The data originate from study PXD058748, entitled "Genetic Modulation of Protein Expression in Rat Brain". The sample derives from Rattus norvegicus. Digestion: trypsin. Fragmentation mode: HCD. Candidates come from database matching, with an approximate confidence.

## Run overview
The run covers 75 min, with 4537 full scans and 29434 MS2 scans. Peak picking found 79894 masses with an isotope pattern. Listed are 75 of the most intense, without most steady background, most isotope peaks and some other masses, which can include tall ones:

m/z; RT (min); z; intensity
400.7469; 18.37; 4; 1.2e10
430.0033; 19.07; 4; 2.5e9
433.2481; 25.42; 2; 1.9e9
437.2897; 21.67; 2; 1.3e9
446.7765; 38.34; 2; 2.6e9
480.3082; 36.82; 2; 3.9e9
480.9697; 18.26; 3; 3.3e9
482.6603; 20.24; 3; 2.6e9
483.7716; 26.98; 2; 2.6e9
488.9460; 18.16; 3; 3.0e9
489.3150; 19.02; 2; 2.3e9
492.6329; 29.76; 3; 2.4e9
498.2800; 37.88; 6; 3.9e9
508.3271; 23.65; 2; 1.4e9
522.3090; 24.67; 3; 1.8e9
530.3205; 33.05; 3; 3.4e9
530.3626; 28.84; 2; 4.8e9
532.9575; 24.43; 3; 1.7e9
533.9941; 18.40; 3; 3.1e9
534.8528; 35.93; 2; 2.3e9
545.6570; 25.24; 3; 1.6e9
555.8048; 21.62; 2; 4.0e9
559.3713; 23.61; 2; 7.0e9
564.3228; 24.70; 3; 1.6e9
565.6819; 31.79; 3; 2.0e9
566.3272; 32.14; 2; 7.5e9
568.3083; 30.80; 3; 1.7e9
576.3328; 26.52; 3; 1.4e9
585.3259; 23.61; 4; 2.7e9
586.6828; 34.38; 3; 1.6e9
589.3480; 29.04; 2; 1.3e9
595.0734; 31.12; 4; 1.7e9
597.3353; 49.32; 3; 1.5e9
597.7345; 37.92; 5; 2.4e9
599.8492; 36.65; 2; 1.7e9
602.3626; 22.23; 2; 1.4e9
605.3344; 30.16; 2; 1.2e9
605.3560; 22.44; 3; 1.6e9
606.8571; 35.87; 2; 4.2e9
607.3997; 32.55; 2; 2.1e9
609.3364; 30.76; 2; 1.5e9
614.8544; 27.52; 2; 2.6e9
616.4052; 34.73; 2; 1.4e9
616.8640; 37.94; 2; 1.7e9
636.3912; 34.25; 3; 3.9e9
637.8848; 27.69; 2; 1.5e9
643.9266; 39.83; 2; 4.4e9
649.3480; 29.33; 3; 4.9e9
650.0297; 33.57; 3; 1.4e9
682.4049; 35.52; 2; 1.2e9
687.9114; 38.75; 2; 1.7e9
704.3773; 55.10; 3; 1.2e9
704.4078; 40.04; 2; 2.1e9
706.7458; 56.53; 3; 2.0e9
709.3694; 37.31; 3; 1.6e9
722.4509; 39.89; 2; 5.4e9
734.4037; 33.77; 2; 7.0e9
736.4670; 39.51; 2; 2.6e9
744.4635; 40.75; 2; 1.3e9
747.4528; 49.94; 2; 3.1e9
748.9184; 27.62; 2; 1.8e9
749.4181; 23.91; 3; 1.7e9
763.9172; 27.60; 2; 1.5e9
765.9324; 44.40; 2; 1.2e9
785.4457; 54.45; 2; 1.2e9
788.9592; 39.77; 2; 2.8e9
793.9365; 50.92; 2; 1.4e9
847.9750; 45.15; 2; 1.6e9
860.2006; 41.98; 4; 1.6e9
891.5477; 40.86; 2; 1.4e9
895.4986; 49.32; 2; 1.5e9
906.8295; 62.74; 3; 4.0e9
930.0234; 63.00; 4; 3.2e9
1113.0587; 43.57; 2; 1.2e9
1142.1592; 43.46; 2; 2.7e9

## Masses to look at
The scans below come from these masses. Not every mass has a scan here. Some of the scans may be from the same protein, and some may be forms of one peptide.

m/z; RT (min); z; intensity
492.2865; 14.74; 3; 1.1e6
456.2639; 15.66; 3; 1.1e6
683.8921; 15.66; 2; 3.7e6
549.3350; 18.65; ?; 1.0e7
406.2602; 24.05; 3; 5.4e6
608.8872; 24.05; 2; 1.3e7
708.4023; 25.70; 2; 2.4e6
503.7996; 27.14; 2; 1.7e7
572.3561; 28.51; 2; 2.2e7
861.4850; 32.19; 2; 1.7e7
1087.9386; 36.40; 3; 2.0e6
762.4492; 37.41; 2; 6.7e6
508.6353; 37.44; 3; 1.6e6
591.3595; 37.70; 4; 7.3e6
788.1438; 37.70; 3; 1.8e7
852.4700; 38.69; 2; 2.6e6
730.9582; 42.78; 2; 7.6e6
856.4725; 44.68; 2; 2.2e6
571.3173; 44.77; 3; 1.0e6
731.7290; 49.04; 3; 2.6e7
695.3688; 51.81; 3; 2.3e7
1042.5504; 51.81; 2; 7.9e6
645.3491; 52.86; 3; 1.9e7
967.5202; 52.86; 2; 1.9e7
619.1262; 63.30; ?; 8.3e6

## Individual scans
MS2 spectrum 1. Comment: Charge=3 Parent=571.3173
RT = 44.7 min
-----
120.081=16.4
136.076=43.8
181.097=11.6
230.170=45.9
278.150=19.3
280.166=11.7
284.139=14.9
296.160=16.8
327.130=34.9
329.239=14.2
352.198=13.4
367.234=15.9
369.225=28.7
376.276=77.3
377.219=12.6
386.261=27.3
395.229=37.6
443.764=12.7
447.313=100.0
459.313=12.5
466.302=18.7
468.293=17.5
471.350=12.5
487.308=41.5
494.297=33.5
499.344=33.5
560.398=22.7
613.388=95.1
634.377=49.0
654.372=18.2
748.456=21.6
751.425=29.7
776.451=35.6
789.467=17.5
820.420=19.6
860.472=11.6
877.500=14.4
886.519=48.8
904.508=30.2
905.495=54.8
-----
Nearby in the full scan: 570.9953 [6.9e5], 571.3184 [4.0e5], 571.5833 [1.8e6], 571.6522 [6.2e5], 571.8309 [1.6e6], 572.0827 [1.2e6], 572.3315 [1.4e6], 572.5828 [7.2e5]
Ranked matches:
#1 (+229.16)-TGVFPETPWVPPR 99%
From: 1-acyl-sn-glycerol-3-phosphate acyltransferase delta (Agpat4, Q924S1)
Assignments:
-----
120.081=16.4 imm. F
136.076=43.8 unknown
181.097=11.6 unknown
230.170=45.9 whole tag
278.150=19.3 unknown
280.166=11.7 unknown
284.139=14.9 unknown
296.160=16.8 unknown
327.130=34.9 unknown
329.239=14.2 unknown
352.198=13.4 y3-NH3
367.234=15.9 unknown
369.225=28.7 y3
376.276=77.3 unknown
377.219=12.6 unknown
386.261=27.3 unknown
395.229=37.6 unknown
443.764=12.7 unknown
447.313=100.0 unknown
459.313=12.5 a3
466.302=18.7 unknown
468.293=17.5 y4
471.350=12.5 unknown
487.308=41.5 b3
494.297=33.5 unknown
499.344=33.5 unknown
560.398=22.7 unknown
613.388=95.1 unknown
634.377=49.0 b4
654.372=18.2 y5
748.456=21.6 unknown
751.425=29.7 y6
776.451=35.6 unknown
789.467=17.5 unknown
820.420=19.6 unknown
860.472=11.6 b6
877.500=14.4 unknown
886.519=48.8 unknown
904.508=30.2 unknown
905.495=54.8 unknown
-----

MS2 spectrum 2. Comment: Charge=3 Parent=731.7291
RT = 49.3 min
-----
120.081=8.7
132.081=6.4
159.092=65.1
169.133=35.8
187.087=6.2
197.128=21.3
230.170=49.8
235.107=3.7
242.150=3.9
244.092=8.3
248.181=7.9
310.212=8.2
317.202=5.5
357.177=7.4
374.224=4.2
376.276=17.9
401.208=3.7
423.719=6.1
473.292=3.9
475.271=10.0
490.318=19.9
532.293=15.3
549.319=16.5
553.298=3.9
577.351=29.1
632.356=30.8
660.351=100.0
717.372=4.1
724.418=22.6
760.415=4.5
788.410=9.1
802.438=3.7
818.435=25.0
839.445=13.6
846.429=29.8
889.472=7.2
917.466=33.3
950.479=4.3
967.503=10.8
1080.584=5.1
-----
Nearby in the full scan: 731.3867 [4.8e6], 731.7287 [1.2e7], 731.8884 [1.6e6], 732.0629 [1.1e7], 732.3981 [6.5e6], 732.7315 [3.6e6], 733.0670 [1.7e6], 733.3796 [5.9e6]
Ranked matches:
#1 (+229.16)-SGTGQWAPVLQDFSNK(+229.16) 99%
From: Integrin alpha FG-GAP repeat containing 1 (Itfg1, A6KDC8)
Assignments:
-----
120.081=8.7 imm. F
132.081=6.4 unknown
159.092=65.1 imm. W
169.133=35.8 internal PV-CO
187.087=6.2 unknown
197.128=21.3 internal PV
230.170=49.8 whole tag
235.107=3.7 internal FS
242.150=3.9 internal LQ
244.092=8.3 internal QD
248.181=7.9 unknown
310.212=8.2 internal PVL
317.202=5.5 b1
357.177=7.4 internal LQD
374.224=4.2 b2
376.276=17.9 y1
401.208=3.7 unknown
423.719=6.1 unknown
473.292=3.9 y2-NH3
475.271=10.0 b3
490.318=19.9 y2
532.293=15.3 b4
549.319=16.5 unknown
553.298=3.9 internal PVLQD
577.351=29.1 y3
632.356=30.8 a5
660.351=100.0 b5
717.372=4.1 unknown
724.418=22.6 y4
760.415=4.5 unknown
788.410=9.1 unknown
802.438=3.7 unknown
818.435=25.0 a6
839.445=13.6 y5
846.429=29.8 b6
889.472=7.2 a7
917.466=33.3 b7
950.479=4.3 y6-NH3
967.503=10.8 y6
1080.584=5.1 y7
-----

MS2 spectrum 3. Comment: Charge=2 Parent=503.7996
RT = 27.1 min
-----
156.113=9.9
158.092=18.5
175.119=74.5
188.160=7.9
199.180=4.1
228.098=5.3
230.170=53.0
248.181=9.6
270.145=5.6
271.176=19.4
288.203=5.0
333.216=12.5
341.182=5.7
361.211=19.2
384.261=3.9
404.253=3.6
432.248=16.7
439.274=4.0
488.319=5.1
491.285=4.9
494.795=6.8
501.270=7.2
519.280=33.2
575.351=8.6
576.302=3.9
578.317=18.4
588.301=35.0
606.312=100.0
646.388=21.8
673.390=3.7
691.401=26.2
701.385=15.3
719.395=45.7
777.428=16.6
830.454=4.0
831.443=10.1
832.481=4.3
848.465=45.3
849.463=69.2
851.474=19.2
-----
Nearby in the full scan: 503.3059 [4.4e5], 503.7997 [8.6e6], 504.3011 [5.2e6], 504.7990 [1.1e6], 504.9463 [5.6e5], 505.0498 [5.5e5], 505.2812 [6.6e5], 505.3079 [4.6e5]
Ranked matches:
#1 (+229.16)-MASSLLR 99%
From: Carboxylic ester hydrolase (Ces1c, D3ZGK7)
Assignments:
-----
156.113=9.9 unknown
158.092=18.5 y1-NH3
175.119=74.5 y1
188.160=7.9 unknown
199.180=4.1 unknown
228.098=5.3 unknown
230.170=53.0 whole tag
248.181=9.6 unknown
270.145=5.6 unknown
271.176=19.4 y2-NH3
288.203=5.0 y2
333.216=12.5 a1
341.182=5.7 unknown
361.211=19.2 b1
384.261=3.9 y3-NH3
404.253=3.6 a2
432.248=16.7 b2
439.274=4.0 unknown
488.319=5.1 y4
491.285=4.9 a3
494.795=6.8 parent-H2O++
501.270=7.2 b3-H2O
519.280=33.2 b3
575.351=8.6 y5
576.302=3.9 unknown
578.317=18.4 a4
588.301=35.0 b4-H2O
606.312=100.0 b4
646.388=21.8 y6
673.390=3.7 unknown
691.401=26.2 a5
701.385=15.3 b5-H2O
719.395=45.7 b5
777.428=16.6 unknown
830.454=4.0 unknown
831.443=10.1 unknown
832.481=4.3 b6
848.465=45.3 unknown
849.463=69.2 unknown
851.474=19.2 unknown
-----

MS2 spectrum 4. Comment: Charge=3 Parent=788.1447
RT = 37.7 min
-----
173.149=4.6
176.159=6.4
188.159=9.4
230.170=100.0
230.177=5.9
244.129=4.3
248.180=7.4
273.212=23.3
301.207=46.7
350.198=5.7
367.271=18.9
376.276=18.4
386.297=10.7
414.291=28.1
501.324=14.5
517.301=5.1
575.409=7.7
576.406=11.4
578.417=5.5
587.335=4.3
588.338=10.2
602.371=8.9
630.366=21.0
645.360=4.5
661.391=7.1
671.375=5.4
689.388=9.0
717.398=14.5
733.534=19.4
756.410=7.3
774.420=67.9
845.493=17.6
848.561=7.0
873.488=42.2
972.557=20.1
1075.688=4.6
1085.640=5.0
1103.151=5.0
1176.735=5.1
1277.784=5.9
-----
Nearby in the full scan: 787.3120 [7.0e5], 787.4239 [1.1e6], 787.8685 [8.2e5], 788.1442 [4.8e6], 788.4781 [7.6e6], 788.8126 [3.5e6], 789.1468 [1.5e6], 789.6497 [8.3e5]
Ranked matches:
#1 (+229.16)-AISESGVVLTTNLDK(+229.16)K(+229.16) 99%
From: Carboxylic ester hydrolase (Ces1c, D3ZGK7)
Assignments:
-----
173.149=4.6 unknown
176.159=6.4 unknown
188.159=9.4 unknown
230.170=100.0 whole tag
230.177=5.9 unknown
244.129=4.3 internal SGV
248.180=7.4 unknown
273.212=23.3 a1
301.207=46.7 b1
350.198=5.7 unknown
367.271=18.9 y2++
376.276=18.4 y1
386.297=10.7 a2
414.291=28.1 b2
501.324=14.5 b3
517.301=5.1 unknown
575.409=7.7 unknown
576.406=11.4 unknown
578.417=5.5 unknown
587.335=4.3 unknown
588.338=10.2 unknown
602.371=8.9 a4
630.366=21.0 b4
645.360=4.5 unknown
661.391=7.1 unknown
671.375=5.4 unknown
689.388=9.0 unknown
717.398=14.5 b5
733.534=19.4 y2
756.410=7.3 b6-H2O
774.420=67.9 b6
845.493=17.6 a7
848.561=7.0 y3
873.488=42.2 b7
972.557=20.1 b8
1075.688=4.6 y5
1085.640=5.0 b9
1103.151=5.0 unknown
1176.735=5.1 y6
1277.784=5.9 y7
-----

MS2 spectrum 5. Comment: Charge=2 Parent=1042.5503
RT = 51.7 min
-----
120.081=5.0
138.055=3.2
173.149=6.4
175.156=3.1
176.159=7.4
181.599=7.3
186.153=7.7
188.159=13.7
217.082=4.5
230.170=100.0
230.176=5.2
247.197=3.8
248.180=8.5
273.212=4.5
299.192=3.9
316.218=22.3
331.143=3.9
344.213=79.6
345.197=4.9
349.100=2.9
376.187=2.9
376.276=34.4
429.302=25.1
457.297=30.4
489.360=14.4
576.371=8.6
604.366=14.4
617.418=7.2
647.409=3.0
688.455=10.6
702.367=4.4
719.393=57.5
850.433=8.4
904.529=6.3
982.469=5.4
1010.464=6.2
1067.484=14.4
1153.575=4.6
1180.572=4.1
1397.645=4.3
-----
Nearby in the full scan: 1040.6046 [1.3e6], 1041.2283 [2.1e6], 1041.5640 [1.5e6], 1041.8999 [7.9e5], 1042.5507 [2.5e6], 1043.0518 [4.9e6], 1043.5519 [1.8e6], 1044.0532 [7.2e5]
Ranked matches:
#1 (+229.16)-NLFDMC(+57.02)GISEAQLK(+229.16) 99%
From: Actin nucleation-promoting factor WASL (Wasl, O08816)
Assignments:
-----
120.081=5.0 imm. F
138.055=3.2 unknown
173.149=6.4 unknown
175.156=3.1 unknown
176.159=7.4 unknown
181.599=7.3 unknown
186.153=7.7 unknown
188.159=13.7 unknown
217.082=4.5 internal SE
230.170=100.0 whole tag
230.176=5.2 unknown
247.197=3.8 unknown
248.180=8.5 unknown
273.212=4.5 unknown
299.192=3.9 unknown
316.218=22.3 a1
331.143=3.9 internal C(+57.02)GI
344.213=79.6 b1
345.197=4.9 unknown
349.100=2.9 internal MC(+57.02)G
376.187=2.9 internal LFD
376.276=34.4 y1
429.302=25.1 a2
457.297=30.4 b2
489.360=14.4 y2
576.371=8.6 a3
604.366=14.4 b3
617.418=7.2 y3
647.409=3.0 unknown
688.455=10.6 y4
702.367=4.4 b4-NH3
719.393=57.5 b4
850.433=8.4 b5
904.529=6.3 y6
982.469=5.4 a6
1010.464=6.2 b6
1067.484=14.4 b7
1153.575=4.6 unknown
1180.572=4.1 b8
1397.645=4.3 unknown
-----

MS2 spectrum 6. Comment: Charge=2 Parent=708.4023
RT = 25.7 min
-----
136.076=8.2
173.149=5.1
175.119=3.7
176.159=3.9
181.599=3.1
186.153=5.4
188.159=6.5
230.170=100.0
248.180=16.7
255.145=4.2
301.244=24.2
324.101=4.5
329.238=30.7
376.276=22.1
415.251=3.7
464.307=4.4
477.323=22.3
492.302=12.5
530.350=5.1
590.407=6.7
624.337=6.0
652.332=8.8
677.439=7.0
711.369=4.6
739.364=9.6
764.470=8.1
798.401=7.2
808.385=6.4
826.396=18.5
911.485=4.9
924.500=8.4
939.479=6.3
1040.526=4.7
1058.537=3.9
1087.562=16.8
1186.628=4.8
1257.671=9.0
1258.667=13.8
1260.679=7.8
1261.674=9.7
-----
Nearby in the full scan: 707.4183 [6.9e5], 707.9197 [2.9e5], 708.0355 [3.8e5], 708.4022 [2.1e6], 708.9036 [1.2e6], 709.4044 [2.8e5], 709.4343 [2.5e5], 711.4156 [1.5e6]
Ranked matches:
#1 (+229.16)-VYC(+57.02)SSITK(+229.16) 99%
From: DNA (cytosine-5)-methyltransferase 1 (Dnmt1, Q9Z330)
Assignments:
-----
136.076=8.2 imm. Y
173.149=5.1 unknown
175.119=3.7 unknown
176.159=3.9 unknown
181.599=3.1 unknown
186.153=5.4 unknown
188.159=6.5 unknown
230.170=100.0 whole tag
248.180=16.7 unknown
255.145=4.2 unknown
301.244=24.2 a1
324.101=4.5 internal YC(+57.02)
329.238=30.7 b1
376.276=22.1 y1
415.251=3.7 unknown
464.307=4.4 a2
477.323=22.3 y2
492.302=12.5 b2
530.350=5.1 unknown
590.407=6.7 y3
624.337=6.0 a3
652.332=8.8 b3
677.439=7.0 y4
711.369=4.6 a4
739.364=9.6 b4
764.470=8.1 y5
798.401=7.2 a5
808.385=6.4 b5-H2O
826.396=18.5 b5
911.485=4.9 a6
924.500=8.4 y6
939.479=6.3 b6
1040.526=4.7 b7
1058.537=3.9 unknown
1087.562=16.8 y7
1186.628=4.8 unknown
1257.671=9.0 unknown
1258.667=13.8 unknown
1260.679=7.8 unknown
1261.674=9.7 unknown
-----

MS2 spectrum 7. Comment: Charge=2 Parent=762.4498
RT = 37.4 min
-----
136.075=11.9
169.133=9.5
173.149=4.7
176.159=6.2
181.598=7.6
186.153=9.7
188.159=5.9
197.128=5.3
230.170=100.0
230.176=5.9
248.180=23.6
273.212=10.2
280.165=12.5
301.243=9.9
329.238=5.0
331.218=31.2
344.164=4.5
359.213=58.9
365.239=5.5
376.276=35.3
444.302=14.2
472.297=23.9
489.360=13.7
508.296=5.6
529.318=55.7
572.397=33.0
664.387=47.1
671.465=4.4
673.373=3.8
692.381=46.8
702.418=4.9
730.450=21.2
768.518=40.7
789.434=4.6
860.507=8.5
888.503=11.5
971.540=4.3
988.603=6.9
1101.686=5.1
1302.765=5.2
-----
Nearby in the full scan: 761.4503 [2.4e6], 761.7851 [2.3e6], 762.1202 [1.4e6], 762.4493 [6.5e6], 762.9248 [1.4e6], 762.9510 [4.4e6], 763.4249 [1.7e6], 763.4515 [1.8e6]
Ranked matches:
#1 (+229.16)-EIGYPVM(+15.99)IK(+229.16) 99%
From: Propionyl-CoA carboxylase alpha chain, mitochondrial (Pcca, A0A8I6A8G9)
Assignments:
-----
136.075=11.9 imm. Y
169.133=9.5 internal PV-CO
173.149=4.7 unknown
176.159=6.2 unknown
181.598=7.6 unknown
186.153=9.7 unknown
188.159=5.9 unknown
197.128=5.3 internal PV
230.170=100.0 whole tag
230.176=5.9 unknown
248.180=23.6 unknown
273.212=10.2 unknown
280.165=12.5 unknown
301.243=9.9 unknown
329.238=5.0 unknown
331.218=31.2 a1
344.164=4.5 internal PVM(+15.99)
359.213=58.9 b1
365.239=5.5 unknown
376.276=35.3 y1
444.302=14.2 a2
472.297=23.9 b2
489.360=13.7 y2
508.296=5.6 unknown
529.318=55.7 b3
572.397=33.0 y3-CH4SO
664.387=47.1 a4
671.465=4.4 y4-CH4SO
673.373=3.8 unknown
692.381=46.8 b4
702.418=4.9 unknown
730.450=21.2 parent-CH4SO++
768.518=40.7 y5-CH4SO
789.434=4.6 b5
860.507=8.5 a6
888.503=11.5 b6
971.540=4.3 b7-CH4SO
988.603=6.9 y7-CH4SO
1101.686=5.1 y8-CH4SO
1302.765=5.2 unknown
-----

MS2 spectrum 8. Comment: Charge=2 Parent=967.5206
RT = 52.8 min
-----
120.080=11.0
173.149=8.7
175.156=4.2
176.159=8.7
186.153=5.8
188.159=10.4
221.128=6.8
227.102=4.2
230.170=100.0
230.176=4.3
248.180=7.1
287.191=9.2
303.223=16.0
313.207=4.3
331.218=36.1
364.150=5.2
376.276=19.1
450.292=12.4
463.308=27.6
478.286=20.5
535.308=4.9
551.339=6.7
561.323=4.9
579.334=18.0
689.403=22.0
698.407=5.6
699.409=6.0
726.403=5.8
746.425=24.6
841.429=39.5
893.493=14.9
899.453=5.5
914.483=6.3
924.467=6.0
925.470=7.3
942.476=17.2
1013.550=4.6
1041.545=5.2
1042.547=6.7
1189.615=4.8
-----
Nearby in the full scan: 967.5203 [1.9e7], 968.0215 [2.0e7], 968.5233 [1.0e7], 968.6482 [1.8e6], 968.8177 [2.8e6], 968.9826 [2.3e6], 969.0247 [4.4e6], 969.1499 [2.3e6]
Ranked matches:
#1 (+229.16)-TFTFDTVFGPESK(+229.16) 99%
From: Kinesin-like protein (Kif3a, A0A8I6AP89)
Assignments:
-----
120.080=11.0 imm. F
173.149=8.7 unknown
175.156=4.2 unknown
176.159=8.7 unknown
186.153=5.8 unknown
188.159=10.4 unknown
221.128=6.8 unknown
227.102=4.2 internal PE
230.170=100.0 whole tag
230.176=4.3 unknown
248.180=7.1 unknown
287.191=9.2 unknown
303.223=16.0 a1
313.207=4.3 unknown
331.218=36.1 b1
364.150=5.2 internal TFD
376.276=19.1 y1
450.292=12.4 a2
463.308=27.6 y2
478.286=20.5 b2
535.308=4.9 unknown
551.339=6.7 a3
561.323=4.9 b3-H2O
579.334=18.0 b3
689.403=22.0 y4
698.407=5.6 a4
699.409=6.0 unknown
726.403=5.8 b4
746.425=24.6 y5
841.429=39.5 b5
893.493=14.9 y6
899.453=5.5 unknown
914.483=6.3 a6
924.467=6.0 b6-H2O
925.470=7.3 unknown
942.476=17.2 b6
1013.550=4.6 a7
1041.545=5.2 b7
1042.547=6.7 b7 isotope
1189.615=4.8 unknown
-----

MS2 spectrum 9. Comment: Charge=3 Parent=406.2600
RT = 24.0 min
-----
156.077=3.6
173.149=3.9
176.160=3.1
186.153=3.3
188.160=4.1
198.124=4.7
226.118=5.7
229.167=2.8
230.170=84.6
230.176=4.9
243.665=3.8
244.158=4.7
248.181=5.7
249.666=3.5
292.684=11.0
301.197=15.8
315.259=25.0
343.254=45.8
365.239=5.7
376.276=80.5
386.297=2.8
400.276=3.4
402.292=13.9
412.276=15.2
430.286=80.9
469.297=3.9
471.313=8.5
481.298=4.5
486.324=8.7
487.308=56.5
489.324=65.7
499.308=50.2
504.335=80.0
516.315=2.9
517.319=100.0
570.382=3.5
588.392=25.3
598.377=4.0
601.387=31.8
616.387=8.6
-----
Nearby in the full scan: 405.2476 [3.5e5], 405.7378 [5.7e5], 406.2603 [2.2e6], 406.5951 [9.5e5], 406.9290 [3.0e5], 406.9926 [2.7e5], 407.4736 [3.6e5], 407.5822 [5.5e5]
Ranked matches:
#1 (+229.16)-LSSVPQK(+229.16) 98%
From: Autophagy related 2B (Atg2b, F1MAF8)
Assignments:
-----
156.077=3.6 unknown
173.149=3.9 unknown
176.160=3.1 unknown
186.153=3.3 unknown
188.160=4.1 unknown
198.124=4.7 internal PQ-CO
226.118=5.7 internal PQ
229.167=2.8 unknown
230.170=84.6 whole tag
230.176=4.9 unknown
243.665=3.8 unknown
244.158=4.7 y2-NH3++
248.181=5.7 unknown
249.666=3.5 unknown
292.684=11.0 y3-NH3++
301.197=15.8 y3++
315.259=25.0 a1
343.254=45.8 b1
365.239=5.7 unknown
376.276=80.5 y1
386.297=2.8 unknown
400.276=3.4 unknown
402.292=13.9 a2
412.276=15.2 b2-H2O
430.286=80.9 b2
469.297=3.9 unknown
471.313=8.5 unknown
481.298=4.5 unknown
486.324=8.7 y2-H2O
487.308=56.5 y2-NH3
489.324=65.7 a3
499.308=50.2 b3-H2O
504.335=80.0 y2
516.315=2.9 unknown
517.319=100.0 b3
570.382=3.5 unknown
588.392=25.3 a4
598.377=4.0 b4-H2O
601.387=31.8 y3
616.387=8.6 b4
-----

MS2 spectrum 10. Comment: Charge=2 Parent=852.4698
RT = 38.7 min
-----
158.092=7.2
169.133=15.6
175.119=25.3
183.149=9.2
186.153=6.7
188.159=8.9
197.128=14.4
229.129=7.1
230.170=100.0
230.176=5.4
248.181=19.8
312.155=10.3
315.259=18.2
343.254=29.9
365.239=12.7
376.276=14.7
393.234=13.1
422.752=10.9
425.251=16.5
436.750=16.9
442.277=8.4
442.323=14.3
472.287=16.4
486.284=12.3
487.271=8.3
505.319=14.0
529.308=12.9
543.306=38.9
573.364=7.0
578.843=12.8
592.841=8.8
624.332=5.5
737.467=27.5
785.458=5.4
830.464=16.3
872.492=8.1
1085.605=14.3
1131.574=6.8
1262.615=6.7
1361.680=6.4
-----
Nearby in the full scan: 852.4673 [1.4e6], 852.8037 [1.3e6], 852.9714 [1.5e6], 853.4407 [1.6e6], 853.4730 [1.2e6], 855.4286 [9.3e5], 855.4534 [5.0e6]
Ranked matches:
#1 (+229.16)-LVMAGEVTNSLGQR 90%
From: DNA (cytosine-5)-methyltransferase 1 (Dnmt1, Q9Z330)
Assignments:
-----
158.092=7.2 y1-NH3
169.133=15.6 unknown
175.119=25.3 y1
183.149=9.2 unknown
186.153=6.7 unknown
188.159=8.9 unknown
197.128=14.4 unknown
229.129=7.1 unknown
230.170=100.0 whole tag
230.176=5.4 unknown
248.181=19.8 unknown
312.155=10.3 unknown
315.259=18.2 a1
343.254=29.9 b1
365.239=12.7 unknown
376.276=14.7 unknown
393.234=13.1 unknown
422.752=10.9 unknown
425.251=16.5 unknown
436.750=16.9 unknown
442.277=8.4 unknown
442.323=14.3 b2
472.287=16.4 unknown
486.284=12.3 unknown
487.271=8.3 unknown
505.319=14.0 unknown
529.308=12.9 unknown
543.306=38.9 unknown
573.364=7.0 b3
578.843=12.8 unknown
592.841=8.8 unknown
624.332=5.5 unknown
737.467=27.5 unknown
785.458=5.4 unknown
830.464=16.3 b6
872.492=8.1 unknown
1085.605=14.3 unknown
1131.574=6.8 y11
1262.615=6.7 y12
1361.680=6.4 y13
-----

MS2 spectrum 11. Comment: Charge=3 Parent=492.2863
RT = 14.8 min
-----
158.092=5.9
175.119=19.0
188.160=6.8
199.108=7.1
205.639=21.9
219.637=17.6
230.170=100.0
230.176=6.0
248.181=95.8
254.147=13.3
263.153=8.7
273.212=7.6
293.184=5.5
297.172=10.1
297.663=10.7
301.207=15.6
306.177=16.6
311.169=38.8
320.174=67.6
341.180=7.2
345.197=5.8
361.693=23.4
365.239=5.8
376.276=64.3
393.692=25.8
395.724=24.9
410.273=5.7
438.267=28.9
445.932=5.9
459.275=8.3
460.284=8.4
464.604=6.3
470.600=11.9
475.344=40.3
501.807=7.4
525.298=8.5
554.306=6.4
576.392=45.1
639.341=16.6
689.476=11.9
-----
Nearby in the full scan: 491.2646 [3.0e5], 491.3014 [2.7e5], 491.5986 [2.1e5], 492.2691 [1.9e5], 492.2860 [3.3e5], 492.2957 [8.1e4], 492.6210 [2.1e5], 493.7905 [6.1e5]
Ranked matches:
#1 (+229.16)-AHSNM(+15.99)LTVK(+229.16) 99%
From: Autophagy related 2B (Atg2b, F1MAF8)
Assignments:
-----
158.092=5.9 unknown
175.119=19.0 unknown
188.160=6.8 unknown
199.108=7.1 unknown
205.639=21.9 unknown
219.637=17.6 b2++
230.170=100.0 whole tag
230.176=6.0 unknown
248.181=95.8 unknown
254.147=13.3 b3-H2O++
263.153=8.7 b3++
273.212=7.6 a1
293.184=5.5 unknown
297.172=10.1 unknown
297.663=10.7 unknown
301.207=15.6 b1
306.177=16.6 unknown
311.169=38.8 b4-H2O++
320.174=67.6 b4++
341.180=7.2 unknown
345.197=5.8 unknown
361.693=23.4 unknown
365.239=5.8 unknown
376.276=64.3 y1
393.692=25.8 b5++
395.724=24.9 unknown
410.273=5.7 a2
438.267=28.9 b2
445.932=5.9 unknown
459.275=8.3 unknown
460.284=8.4 unknown
464.604=6.3 unknown
470.600=11.9 unknown
475.344=40.3 y2
501.807=7.4 unknown
525.298=8.5 b3
554.306=6.4 unknown
576.392=45.1 y3
639.341=16.6 b4
689.476=11.9 y4
-----

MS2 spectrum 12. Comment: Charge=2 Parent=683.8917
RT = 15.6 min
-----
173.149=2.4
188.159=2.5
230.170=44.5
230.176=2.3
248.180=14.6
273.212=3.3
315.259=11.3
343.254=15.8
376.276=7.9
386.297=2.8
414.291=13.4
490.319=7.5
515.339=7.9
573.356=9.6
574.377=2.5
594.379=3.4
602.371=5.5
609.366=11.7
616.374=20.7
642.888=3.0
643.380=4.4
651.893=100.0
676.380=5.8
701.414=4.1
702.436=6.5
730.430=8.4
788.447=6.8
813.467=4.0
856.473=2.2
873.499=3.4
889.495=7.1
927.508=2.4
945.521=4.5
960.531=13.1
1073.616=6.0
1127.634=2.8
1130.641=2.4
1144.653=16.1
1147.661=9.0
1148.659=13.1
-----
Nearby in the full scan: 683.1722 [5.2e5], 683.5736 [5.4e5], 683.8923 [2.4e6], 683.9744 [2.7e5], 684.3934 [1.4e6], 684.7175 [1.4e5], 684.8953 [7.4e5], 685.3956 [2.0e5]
Ranked matches:
#1 (+229.16)-LATSQM(+15.99)NK(+229.16) 99%
From: Autophagy related 2B (Atg2b, F1MAF8)
Assignments:
-----
173.149=2.4 unknown
188.159=2.5 unknown
230.170=44.5 whole tag
230.176=2.3 unknown
248.180=14.6 unknown
273.212=3.3 unknown
315.259=11.3 a1
343.254=15.8 b1
376.276=7.9 y1
386.297=2.8 a2
414.291=13.4 b2
490.319=7.5 y2
515.339=7.9 b3
573.356=9.6 y3-CH4SO
574.377=2.5 a4
594.379=3.4 unknown
602.371=5.5 b4
609.366=11.7 unknown
616.374=20.7 unknown
642.888=3.0 unknown
643.380=4.4 unknown
651.893=100.0 parent-CH4SO++
676.380=5.8 unknown
701.414=4.1 y4-CH4SO
702.436=6.5 a5
730.430=8.4 b5
788.447=6.8 y5-CH4SO
813.467=4.0 b6-CH4SO
856.473=2.2 unknown
873.499=3.4 unknown
889.495=7.1 y6-CH4SO
927.508=2.4 b7-CH4SO
945.521=4.5 unknown
960.531=13.1 y7-CH4SO
1073.616=6.0 unknown
1127.634=2.8 unknown
1130.641=2.4 unknown
1144.653=16.1 unknown
1147.661=9.0 unknown
1148.659=13.1 unknown
-----

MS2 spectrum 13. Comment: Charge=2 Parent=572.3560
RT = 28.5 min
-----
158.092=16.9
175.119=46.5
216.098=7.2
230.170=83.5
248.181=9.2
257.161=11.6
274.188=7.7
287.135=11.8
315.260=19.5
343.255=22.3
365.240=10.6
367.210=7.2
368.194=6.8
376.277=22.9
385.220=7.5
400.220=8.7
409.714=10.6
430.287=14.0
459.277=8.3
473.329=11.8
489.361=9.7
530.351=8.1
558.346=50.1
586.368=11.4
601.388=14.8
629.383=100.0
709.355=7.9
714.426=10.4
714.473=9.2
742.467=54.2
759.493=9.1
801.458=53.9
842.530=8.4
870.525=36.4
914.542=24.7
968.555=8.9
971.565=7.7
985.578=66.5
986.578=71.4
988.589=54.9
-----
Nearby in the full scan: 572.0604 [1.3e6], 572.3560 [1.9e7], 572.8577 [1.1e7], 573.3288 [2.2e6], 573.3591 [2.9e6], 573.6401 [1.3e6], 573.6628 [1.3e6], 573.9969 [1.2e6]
Ranked matches:
#1 (+229.16)-LSQALQVR 99%
From: Rab GTPase-binding effector protein 2 (Rabep2, Q62835)
Assignments:
-----
158.092=16.9 y1-NH3
175.119=46.5 y1
216.098=7.2 internal SQ
230.170=83.5 whole tag
248.181=9.2 unknown
257.161=11.6 y2-NH3
274.188=7.7 y2
287.135=11.8 internal SQA
315.260=19.5 a1
343.255=22.3 b1
365.240=10.6 unknown
367.210=7.2 unknown
368.194=6.8 unknown
376.277=22.9 unknown
385.220=7.5 y3-NH3
400.220=8.7 internal SQAL
409.714=10.6 unknown
430.287=14.0 b2
459.277=8.3 unknown
473.329=11.8 unknown
489.361=9.7 unknown
530.351=8.1 a3
558.346=50.1 b3
586.368=11.4 y5
601.388=14.8 a4
629.383=100.0 b4
709.355=7.9 unknown
714.426=10.4 y6
714.473=9.2 a5
742.467=54.2 b5
759.493=9.1 unknown
801.458=53.9 y7
842.530=8.4 a6
870.525=36.4 b6
914.542=24.7 unknown
968.555=8.9 unknown
971.565=7.7 unknown
985.578=66.5 unknown
986.578=71.4 unknown
988.589=54.9 unknown
-----

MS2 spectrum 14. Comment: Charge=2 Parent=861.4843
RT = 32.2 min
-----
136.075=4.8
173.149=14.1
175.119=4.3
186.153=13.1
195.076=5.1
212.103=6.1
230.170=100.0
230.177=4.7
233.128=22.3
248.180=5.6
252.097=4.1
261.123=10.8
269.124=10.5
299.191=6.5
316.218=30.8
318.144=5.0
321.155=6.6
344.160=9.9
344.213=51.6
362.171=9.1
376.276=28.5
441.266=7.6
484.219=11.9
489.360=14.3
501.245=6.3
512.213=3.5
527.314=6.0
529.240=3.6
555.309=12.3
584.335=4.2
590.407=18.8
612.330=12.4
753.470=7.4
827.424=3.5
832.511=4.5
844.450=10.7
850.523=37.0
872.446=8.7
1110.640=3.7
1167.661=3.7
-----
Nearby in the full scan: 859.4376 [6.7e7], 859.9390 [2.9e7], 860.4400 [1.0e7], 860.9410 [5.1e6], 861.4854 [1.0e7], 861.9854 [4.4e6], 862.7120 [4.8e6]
Ranked matches:
#1 (+229.16)-NPNGPYPYTLK(+229.16) 99%
From: Heterogeneous nuclear ribonucleoprotein L (Hnrnpl, F1LQ48)
Assignments:
-----
136.075=4.8 imm. Y
173.149=14.1 unknown
175.119=4.3 unknown
186.153=13.1 unknown
195.076=5.1 unknown
212.103=6.1 internal PN
230.170=100.0 whole tag
230.177=4.7 unknown
233.128=22.3 internal PY-CO
248.180=5.6 unknown
252.097=4.1 unknown
261.123=10.8 internal PY
269.124=10.5 internal PNG
299.191=6.5 unknown
316.218=30.8 a1
318.144=5.0 internal GPY
321.155=6.6 unknown
344.160=9.9 internal PYT-H2O
344.213=51.6 b1
362.171=9.1 internal PYT
376.276=28.5 y1
441.266=7.6 b2
484.219=11.9 unknown
489.360=14.3 y2
501.245=6.3 unknown
512.213=3.5 unknown
527.314=6.0 a3
529.240=3.6 internal PNGPY
555.309=12.3 b3
584.335=4.2 y8++
590.407=18.8 y3
612.330=12.4 b4
753.470=7.4 y4
827.424=3.5 unknown
832.511=4.5 y5-H2O
844.450=10.7 a6
850.523=37.0 y5
872.446=8.7 b6
1110.640=3.7 y7
1167.661=3.7 y8
-----

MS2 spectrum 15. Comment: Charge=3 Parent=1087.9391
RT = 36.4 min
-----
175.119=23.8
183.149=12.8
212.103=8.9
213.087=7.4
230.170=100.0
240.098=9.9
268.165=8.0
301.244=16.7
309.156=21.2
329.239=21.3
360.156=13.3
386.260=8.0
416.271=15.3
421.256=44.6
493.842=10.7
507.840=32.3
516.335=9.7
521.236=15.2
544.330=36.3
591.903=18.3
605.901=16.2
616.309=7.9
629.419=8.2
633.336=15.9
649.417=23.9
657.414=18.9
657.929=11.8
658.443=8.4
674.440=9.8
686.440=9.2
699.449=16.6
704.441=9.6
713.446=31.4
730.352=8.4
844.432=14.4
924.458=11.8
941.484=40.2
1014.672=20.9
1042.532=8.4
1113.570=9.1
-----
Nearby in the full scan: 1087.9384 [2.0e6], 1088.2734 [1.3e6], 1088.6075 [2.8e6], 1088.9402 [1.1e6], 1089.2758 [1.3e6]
Ranked matches:
#1 (+229.16)-VSQIK(+229.16)PVSQPIGAEQQATPPNPDFVR 99%
From: Serine/threonine-protein kinase WNK3 (Wnk3, A0A1W2Q671)
Assignments:
-----
175.119=23.8 y1
183.149=12.8 unknown
212.103=8.9 internal PN
213.087=7.4 internal PD
230.170=100.0 whole tag
240.098=9.9 unknown
268.165=8.0 internal PIG
301.244=16.7 a1
309.156=21.2 internal PPN
329.239=21.3 b1
360.156=13.3 internal PDF
386.260=8.0 unknown
416.271=15.3 b2
421.256=44.6 y3
493.842=10.7 unknown
507.840=32.3 b5++
516.335=9.7 a3
521.236=15.2 internal PPNPD
544.330=36.3 b3
591.903=18.3 unknown
605.901=16.2 b7++
616.309=7.9 y5-NH3
629.419=8.2 a4
633.336=15.9 y5
649.417=23.9 b8++
657.414=18.9 b4
657.929=11.8 unknown
658.443=8.4 unknown
674.440=9.8 unknown
686.440=9.2 internal SQIK(+229.16)
699.449=16.6 unknown
704.441=9.6 b9-H2O++
713.446=31.4 b9++
730.352=8.4 y6-NH3
844.432=14.4 y7
924.458=11.8 y8-NH3
941.484=40.2 y8
1014.672=20.9 b5
1042.532=8.4 y9
1113.570=9.1 y10
-----

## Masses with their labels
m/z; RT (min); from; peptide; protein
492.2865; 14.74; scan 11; (+229.16)-AHSNM(+15.99)LTVK(+229.16); Atg2b
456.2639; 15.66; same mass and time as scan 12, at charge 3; (+229.16)-LATSQM(+15.99)NK(+229.16); Atg2b
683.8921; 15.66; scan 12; (+229.16)-LATSQM(+15.99)NK(+229.16); Atg2b
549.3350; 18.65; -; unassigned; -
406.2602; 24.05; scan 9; (+229.16)-LSSVPQK(+229.16); Atg2b
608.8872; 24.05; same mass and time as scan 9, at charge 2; (+229.16)-LSSVPQK(+229.16); Atg2b
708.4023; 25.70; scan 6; (+229.16)-VYC(+57.02)SSITK(+229.16); Dnmt1
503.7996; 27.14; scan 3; (+229.16)-MASSLLR; Ces1c
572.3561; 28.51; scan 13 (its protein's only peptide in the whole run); (+229.16)-LSQALQVR; Rabep2 (rests on one peptide)
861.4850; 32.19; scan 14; (+229.16)-NPNGPYPYTLK(+229.16); Hnrnpl
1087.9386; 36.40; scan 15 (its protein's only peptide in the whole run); (+229.16)-VSQIK(+229.16)PVSQPIGAEQQATPPNPDFVR; Wnk3 (rests on one peptide)
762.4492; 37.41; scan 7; (+229.16)-EIGYPVM(+15.99)IK(+229.16); Pcca
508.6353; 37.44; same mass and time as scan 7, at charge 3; (+229.16)-EIGYPVM(+15.99)IK(+229.16); Pcca
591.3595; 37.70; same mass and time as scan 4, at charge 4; (+229.16)-AISESGVVLTTNLDK(+229.16)K(+229.16); Ces1c
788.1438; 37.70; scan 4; (+229.16)-AISESGVVLTTNLDK(+229.16)K(+229.16); Ces1c
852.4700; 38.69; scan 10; (+229.16)-LVMAGEVTNSLGQR; Dnmt1
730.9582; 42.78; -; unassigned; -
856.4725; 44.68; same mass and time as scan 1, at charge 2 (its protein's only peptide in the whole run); (+229.16)-TGVFPETPWVPPR; Agpat4 (rests on one peptide)
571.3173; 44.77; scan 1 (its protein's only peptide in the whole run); (+229.16)-TGVFPETPWVPPR; Agpat4 (rests on one peptide)
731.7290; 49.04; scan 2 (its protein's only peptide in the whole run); (+229.16)-SGTGQWAPVLQDFSNK(+229.16); Itfg1 (rests on one peptide)
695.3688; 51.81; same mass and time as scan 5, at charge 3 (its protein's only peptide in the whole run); (+229.16)-NLFDMC(+57.02)GISEAQLK(+229.16); Wasl (rests on one peptide)
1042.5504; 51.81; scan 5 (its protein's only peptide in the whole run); (+229.16)-NLFDMC(+57.02)GISEAQLK(+229.16); Wasl (rests on one peptide)
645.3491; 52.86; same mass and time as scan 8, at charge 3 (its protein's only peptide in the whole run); (+229.16)-TFTFDTVFGPESK(+229.16); Kif3a (rests on one peptide)
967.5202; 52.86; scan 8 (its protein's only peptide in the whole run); (+229.16)-TFTFDTVFGPESK(+229.16); Kif3a (rests on one peptide)
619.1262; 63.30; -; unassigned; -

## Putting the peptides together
- Scans 3 and 4: 2 peptides of Carboxylic ester hydrolase (Ces1c, D3ZGK7). These scans cover residues 278-293 and 397-403 of its 584 residues.
- Scans 6 and 10: 2 peptides of DNA (cytosine-5)-methyltransferase 1 (Dnmt1, Q9Z330). These scans cover residues 925-932 and 1202-1215 of its 1622 residues.
- Scans 9, 11 and 12: 3 peptides of Autophagy related 2B (Atg2b, F1MAF8). These scans cover residues 663-669, 1653-1660 and 1674-1682 of its 2076 residues.